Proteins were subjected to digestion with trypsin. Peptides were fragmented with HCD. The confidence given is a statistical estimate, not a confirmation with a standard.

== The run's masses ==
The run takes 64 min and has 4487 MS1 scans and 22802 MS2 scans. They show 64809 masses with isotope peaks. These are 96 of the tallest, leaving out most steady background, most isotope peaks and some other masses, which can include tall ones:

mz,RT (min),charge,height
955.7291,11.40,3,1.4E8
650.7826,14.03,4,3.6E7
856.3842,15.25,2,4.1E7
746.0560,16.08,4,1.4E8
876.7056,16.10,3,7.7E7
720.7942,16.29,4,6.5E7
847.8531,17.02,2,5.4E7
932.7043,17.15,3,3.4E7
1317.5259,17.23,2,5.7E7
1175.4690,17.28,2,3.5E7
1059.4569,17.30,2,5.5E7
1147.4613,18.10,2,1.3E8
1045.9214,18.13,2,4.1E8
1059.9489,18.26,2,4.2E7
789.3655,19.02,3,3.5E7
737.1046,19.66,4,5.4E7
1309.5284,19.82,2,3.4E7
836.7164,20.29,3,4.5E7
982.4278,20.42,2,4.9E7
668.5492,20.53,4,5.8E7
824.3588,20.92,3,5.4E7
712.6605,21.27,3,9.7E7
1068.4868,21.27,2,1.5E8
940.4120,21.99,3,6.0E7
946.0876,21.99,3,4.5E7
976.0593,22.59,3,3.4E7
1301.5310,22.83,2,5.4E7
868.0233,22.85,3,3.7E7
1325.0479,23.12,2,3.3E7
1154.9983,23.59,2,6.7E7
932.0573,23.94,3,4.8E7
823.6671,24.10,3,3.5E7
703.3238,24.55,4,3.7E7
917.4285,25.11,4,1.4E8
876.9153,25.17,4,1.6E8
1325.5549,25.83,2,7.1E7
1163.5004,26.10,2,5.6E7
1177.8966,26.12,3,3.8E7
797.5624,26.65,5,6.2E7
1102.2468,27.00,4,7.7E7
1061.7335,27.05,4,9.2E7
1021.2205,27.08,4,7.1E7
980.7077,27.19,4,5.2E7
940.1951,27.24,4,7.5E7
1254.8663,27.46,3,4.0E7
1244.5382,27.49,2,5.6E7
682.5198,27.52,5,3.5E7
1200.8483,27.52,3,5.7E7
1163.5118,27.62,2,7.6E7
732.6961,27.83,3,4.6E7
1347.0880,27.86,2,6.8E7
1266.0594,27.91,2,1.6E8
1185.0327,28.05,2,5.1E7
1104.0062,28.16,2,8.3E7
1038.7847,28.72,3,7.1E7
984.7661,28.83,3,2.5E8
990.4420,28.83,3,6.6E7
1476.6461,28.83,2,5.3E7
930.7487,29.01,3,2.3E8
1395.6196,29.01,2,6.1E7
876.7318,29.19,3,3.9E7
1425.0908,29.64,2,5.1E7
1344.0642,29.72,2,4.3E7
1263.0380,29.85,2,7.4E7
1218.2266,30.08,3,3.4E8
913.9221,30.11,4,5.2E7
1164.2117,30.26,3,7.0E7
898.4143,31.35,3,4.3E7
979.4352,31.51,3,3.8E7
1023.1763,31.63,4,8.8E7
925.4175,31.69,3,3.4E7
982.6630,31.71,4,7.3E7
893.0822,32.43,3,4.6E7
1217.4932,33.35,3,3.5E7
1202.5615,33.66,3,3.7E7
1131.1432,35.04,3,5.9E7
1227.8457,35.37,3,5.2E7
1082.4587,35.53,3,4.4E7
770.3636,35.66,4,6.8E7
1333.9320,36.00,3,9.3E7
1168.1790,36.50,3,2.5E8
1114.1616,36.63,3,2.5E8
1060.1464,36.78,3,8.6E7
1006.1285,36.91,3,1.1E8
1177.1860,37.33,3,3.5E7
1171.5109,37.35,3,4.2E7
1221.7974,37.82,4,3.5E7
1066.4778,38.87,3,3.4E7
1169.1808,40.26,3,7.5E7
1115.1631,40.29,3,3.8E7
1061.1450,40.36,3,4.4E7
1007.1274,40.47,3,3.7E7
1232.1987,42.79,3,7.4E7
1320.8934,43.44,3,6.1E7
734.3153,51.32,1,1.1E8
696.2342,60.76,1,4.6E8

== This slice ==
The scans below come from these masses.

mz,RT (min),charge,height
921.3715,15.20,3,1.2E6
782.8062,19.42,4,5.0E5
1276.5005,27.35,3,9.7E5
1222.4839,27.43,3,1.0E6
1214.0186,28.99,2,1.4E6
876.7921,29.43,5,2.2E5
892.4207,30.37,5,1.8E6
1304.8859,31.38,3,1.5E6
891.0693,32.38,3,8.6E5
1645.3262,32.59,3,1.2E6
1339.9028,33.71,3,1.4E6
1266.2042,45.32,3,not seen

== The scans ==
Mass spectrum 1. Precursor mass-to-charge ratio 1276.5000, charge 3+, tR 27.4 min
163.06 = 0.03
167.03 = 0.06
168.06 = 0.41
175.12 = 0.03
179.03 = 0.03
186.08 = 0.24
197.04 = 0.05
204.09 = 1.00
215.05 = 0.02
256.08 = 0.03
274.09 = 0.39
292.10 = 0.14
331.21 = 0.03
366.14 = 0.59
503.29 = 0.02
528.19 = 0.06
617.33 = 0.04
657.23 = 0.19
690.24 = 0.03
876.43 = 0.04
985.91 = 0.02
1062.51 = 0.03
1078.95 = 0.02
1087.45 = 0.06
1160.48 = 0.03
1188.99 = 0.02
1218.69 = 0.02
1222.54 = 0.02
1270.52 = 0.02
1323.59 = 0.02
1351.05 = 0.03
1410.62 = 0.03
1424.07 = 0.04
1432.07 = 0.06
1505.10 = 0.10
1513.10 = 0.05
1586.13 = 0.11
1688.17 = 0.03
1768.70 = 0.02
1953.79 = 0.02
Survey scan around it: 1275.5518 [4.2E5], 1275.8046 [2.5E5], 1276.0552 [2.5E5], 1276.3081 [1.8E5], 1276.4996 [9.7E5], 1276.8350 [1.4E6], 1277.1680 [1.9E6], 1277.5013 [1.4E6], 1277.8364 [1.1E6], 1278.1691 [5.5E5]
Interpreted peaks: -
Candidate: not identified

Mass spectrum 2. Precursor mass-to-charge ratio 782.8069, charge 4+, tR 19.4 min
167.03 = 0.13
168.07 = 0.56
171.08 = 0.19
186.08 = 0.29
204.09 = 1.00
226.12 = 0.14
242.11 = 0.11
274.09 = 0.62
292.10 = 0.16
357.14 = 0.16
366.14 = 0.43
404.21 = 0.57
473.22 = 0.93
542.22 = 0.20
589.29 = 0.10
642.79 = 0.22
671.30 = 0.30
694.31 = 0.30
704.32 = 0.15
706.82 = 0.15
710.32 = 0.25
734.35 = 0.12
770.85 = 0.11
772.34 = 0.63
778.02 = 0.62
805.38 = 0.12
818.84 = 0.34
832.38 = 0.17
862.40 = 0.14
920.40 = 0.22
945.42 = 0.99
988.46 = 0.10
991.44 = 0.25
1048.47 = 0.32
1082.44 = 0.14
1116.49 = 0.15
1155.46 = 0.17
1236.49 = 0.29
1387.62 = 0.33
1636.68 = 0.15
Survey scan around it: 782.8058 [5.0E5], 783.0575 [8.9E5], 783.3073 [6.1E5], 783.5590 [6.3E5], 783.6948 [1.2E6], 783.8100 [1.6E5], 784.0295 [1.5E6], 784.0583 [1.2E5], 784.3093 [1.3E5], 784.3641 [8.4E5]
Interpreted peaks: -
Candidate: no peptide assigned

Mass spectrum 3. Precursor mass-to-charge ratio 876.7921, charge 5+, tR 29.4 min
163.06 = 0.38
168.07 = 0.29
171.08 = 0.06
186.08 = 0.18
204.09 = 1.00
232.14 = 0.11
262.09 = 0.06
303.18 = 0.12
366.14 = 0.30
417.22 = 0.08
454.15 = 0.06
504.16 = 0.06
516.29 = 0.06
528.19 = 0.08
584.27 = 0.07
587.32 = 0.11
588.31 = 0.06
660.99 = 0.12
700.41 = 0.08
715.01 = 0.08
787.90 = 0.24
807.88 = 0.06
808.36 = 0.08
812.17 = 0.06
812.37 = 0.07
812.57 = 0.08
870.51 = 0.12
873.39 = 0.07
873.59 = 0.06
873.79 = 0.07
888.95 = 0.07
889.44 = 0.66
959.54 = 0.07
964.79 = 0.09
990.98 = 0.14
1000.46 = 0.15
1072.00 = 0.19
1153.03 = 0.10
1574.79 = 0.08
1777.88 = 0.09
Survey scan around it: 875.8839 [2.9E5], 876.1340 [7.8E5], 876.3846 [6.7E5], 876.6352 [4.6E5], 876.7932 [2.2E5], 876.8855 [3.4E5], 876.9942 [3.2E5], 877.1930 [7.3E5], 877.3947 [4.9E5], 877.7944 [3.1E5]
Interpreted peaks: -
Candidate: not identified

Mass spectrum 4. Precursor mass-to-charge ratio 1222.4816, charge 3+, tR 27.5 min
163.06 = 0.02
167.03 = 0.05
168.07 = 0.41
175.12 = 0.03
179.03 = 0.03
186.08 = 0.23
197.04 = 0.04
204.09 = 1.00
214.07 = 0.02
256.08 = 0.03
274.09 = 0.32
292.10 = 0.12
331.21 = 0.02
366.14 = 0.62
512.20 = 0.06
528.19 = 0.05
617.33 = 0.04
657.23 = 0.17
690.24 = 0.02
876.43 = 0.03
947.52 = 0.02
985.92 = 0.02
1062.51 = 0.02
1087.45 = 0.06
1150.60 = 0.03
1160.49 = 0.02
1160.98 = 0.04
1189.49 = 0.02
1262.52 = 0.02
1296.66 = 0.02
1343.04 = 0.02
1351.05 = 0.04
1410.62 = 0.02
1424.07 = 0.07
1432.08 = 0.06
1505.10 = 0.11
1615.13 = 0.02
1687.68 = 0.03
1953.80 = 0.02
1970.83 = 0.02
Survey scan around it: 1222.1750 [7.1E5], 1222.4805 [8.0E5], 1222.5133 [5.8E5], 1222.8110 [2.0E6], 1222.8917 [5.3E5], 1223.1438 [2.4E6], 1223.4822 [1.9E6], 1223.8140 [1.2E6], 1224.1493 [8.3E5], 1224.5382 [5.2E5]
Interpreted peaks: 175.12 y1, 331.21 y3, 617.33 y6, 876.43 y8, 1062.51 y9, 168.07 oxonium HexNAc-2H2O, 186.08 oxonium HexNAc-H2O, 204.09 oxonium HexNAc, 274.09 oxonium NeuAc-H2O, 292.10 oxonium NeuAc, 366.14 oxonium HexHexNAc, 528.19 oxonium Hex2HexNAc, 657.23 oxonium HexHexNAcNeuAc, 1343.04 Y4^2+, 1424.07 Y5^2+
Candidate: QC(cam)NGTATC(cam)WC(cam)VNTAGVR carrying about 1711 Da of N-glycan of unsettled composition
P(correct): 90%

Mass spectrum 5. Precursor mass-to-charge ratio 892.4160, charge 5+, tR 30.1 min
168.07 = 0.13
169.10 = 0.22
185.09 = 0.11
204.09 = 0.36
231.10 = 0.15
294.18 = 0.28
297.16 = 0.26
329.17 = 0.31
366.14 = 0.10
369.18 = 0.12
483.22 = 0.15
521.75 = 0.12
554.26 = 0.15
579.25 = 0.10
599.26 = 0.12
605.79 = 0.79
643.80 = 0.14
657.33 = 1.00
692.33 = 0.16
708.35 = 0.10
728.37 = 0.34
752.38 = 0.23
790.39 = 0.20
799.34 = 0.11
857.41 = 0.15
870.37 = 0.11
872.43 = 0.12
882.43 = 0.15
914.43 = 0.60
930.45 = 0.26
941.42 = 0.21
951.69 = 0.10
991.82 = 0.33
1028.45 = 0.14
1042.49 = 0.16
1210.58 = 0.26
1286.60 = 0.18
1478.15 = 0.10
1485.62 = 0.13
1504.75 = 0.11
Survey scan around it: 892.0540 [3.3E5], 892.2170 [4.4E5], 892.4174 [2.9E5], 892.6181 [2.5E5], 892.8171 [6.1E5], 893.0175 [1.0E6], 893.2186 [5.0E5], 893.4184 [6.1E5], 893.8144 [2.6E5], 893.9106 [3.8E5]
Interpreted peaks: -
Candidate: not identified

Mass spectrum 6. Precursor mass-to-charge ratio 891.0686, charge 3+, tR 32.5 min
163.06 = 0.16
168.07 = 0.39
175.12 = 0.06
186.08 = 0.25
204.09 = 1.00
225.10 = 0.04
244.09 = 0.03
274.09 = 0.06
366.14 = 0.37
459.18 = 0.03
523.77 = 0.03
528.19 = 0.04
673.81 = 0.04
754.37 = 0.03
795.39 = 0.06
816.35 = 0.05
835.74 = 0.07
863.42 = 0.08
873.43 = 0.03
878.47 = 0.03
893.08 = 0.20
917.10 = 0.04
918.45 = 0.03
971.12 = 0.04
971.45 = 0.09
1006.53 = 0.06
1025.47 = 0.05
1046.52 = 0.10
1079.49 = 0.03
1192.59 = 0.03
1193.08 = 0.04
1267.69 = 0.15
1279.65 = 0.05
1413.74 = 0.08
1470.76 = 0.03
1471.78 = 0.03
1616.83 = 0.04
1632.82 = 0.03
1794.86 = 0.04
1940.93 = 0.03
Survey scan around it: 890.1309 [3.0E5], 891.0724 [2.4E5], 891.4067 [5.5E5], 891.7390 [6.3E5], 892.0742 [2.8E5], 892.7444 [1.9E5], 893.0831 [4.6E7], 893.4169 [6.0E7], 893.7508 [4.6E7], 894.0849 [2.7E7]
Interpreted peaks: -
Candidate: no peptide assigned

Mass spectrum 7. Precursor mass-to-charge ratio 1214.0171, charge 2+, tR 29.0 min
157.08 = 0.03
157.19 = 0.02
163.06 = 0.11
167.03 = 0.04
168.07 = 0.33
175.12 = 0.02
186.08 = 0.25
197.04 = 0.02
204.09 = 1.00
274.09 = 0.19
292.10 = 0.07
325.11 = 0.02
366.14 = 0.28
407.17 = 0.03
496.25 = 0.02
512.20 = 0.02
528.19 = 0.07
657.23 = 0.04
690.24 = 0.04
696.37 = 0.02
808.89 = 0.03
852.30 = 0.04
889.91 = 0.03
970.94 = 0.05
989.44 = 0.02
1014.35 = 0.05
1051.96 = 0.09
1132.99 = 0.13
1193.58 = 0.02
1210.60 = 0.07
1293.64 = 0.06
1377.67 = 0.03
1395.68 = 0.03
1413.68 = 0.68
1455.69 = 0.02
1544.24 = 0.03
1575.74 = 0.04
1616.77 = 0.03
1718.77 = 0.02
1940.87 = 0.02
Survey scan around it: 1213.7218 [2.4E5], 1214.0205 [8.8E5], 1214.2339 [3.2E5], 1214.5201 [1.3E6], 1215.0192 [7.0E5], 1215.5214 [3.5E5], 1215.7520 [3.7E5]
Interpreted peaks: 175.12 y1, 496.25 y4, 168.07 oxonium HexNAc-2H2O, 186.08 oxonium HexNAc-H2O, 204.09 oxonium HexNAc, 366.14 oxonium HexHexNAc, 528.19 oxonium Hex2HexNAc, 808.89 Y2^2+, 889.91 Y3^2+, 970.94 Y4^2+, 1051.96 Y5^2+, 1210.60 Y0, 1413.68 Y1, 1616.77 Y2, 1940.87 Y4
Candidate: GELNSTLFSSR with an N-glycan of about 1216 Da, composition not settled
P(correct): 90%

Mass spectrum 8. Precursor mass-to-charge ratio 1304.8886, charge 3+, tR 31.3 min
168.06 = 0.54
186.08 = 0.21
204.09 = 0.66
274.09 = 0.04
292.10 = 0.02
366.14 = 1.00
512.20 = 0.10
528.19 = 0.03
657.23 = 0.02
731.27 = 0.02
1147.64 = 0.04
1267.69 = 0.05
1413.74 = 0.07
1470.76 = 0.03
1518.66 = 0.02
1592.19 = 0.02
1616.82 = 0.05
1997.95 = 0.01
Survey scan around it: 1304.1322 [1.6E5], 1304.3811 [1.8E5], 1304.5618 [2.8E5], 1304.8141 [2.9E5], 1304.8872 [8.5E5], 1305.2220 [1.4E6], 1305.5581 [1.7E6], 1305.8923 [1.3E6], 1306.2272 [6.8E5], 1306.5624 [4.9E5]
Interpreted peaks: -
Candidate: no confident match

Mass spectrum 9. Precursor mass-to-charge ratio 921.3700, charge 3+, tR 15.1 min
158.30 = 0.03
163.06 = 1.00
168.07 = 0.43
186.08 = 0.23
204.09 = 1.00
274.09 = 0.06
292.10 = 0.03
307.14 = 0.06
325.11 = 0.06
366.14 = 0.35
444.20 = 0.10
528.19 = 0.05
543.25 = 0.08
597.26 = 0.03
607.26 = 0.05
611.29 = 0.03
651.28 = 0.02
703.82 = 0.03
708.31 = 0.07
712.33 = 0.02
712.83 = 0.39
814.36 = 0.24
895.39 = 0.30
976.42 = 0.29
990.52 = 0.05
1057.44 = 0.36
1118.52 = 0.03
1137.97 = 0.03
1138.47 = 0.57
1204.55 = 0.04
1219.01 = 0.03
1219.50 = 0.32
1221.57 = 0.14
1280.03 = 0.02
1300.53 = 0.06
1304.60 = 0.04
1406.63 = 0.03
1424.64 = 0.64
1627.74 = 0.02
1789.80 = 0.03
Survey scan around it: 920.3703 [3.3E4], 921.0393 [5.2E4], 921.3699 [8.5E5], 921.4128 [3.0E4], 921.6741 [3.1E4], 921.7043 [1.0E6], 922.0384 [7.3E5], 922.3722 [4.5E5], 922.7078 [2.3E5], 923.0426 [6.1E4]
Interpreted peaks: 307.14 y2, 444.20 y3, 607.26 y4, 708.31 y5, 1057.44 b9-H2O, 168.07 oxonium HexNAc-2H2O, 186.08 oxonium HexNAc-H2O, 204.09 oxonium HexNAc, 366.14 oxonium HexHexNAc, 528.19 oxonium Hex2HexNAc, 543.25 Y2^3+, 597.26 Y3^3+, 611.29 Y0^2+, 651.28 Y4^3+, 712.83 Y1^2+, 814.36 Y2^2+, 895.39 Y3^2+, 976.42 Y4^2+, 1221.57 Y0, 1424.64 Y1, 1627.74 Y2, 1789.80 Y3
Candidate: ASQNITYHC(cam)K with an N-glycan of about 1541 Da, composition not settled
P(correct): 90%

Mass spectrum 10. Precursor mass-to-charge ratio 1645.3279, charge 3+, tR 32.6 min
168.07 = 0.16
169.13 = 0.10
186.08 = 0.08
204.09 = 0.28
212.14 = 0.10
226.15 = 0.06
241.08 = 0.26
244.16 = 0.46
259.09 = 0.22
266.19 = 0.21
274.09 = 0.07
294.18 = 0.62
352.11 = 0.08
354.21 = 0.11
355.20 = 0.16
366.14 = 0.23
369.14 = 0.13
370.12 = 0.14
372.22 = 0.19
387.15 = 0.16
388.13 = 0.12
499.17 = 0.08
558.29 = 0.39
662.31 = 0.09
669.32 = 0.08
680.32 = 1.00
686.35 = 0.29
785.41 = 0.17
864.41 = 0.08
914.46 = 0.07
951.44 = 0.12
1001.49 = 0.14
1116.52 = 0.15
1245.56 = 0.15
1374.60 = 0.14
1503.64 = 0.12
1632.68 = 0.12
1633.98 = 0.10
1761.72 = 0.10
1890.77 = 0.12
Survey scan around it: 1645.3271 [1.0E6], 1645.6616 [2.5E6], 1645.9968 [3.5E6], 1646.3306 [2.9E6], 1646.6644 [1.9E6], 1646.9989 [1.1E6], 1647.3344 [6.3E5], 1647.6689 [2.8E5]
Interpreted peaks: -
Candidate: no peptide assigned

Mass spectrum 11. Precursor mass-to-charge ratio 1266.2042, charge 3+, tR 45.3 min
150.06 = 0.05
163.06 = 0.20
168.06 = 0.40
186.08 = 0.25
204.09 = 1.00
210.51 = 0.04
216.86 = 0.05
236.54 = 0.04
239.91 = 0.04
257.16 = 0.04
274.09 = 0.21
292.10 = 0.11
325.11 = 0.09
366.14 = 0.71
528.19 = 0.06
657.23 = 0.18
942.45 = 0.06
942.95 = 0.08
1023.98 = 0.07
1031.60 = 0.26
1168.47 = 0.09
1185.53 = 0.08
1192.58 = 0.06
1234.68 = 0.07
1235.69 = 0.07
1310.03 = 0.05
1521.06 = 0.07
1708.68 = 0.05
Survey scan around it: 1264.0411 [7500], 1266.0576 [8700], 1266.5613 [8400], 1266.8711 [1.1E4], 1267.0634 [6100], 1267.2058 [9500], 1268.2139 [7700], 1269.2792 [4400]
Interpreted peaks: -
Candidate: not identified

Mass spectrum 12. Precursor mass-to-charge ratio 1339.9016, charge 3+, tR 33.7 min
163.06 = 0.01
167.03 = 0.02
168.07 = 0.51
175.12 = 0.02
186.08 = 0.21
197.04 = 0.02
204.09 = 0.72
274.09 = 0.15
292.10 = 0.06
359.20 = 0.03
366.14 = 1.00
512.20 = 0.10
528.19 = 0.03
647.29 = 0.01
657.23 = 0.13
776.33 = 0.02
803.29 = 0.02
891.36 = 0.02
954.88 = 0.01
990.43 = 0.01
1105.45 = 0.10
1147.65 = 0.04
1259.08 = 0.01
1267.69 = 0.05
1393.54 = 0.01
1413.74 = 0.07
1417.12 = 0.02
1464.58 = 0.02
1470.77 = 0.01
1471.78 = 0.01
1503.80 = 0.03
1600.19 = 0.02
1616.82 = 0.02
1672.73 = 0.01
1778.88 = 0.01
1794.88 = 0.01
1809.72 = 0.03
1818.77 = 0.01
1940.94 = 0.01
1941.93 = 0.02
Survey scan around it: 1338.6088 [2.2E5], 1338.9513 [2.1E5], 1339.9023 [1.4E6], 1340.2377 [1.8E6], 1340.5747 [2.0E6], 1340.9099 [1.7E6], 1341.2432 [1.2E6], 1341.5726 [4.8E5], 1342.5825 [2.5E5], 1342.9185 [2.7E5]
Interpreted peaks: -
Candidate: unidentified

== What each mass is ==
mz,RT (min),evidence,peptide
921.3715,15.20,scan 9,ASQNITYHC(cam)K plus an N-glycan near 1541 Da; its composition is open
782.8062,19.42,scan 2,not assigned
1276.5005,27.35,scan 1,not assigned
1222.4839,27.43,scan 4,QC(cam)NGTATC(cam)WC(cam)VNTAGVR plus an N-glycan near 1711 Da; its composition is open
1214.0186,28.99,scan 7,"GELNSTLFSSR, glycosylated (about 1216 Da of glycan, composition uncertain)"
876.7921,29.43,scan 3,not assigned
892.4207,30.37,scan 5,not assigned
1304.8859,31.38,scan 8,not assigned
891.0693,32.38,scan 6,not assigned
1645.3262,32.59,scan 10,not assigned
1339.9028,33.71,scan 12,not assigned
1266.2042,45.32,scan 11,not assigned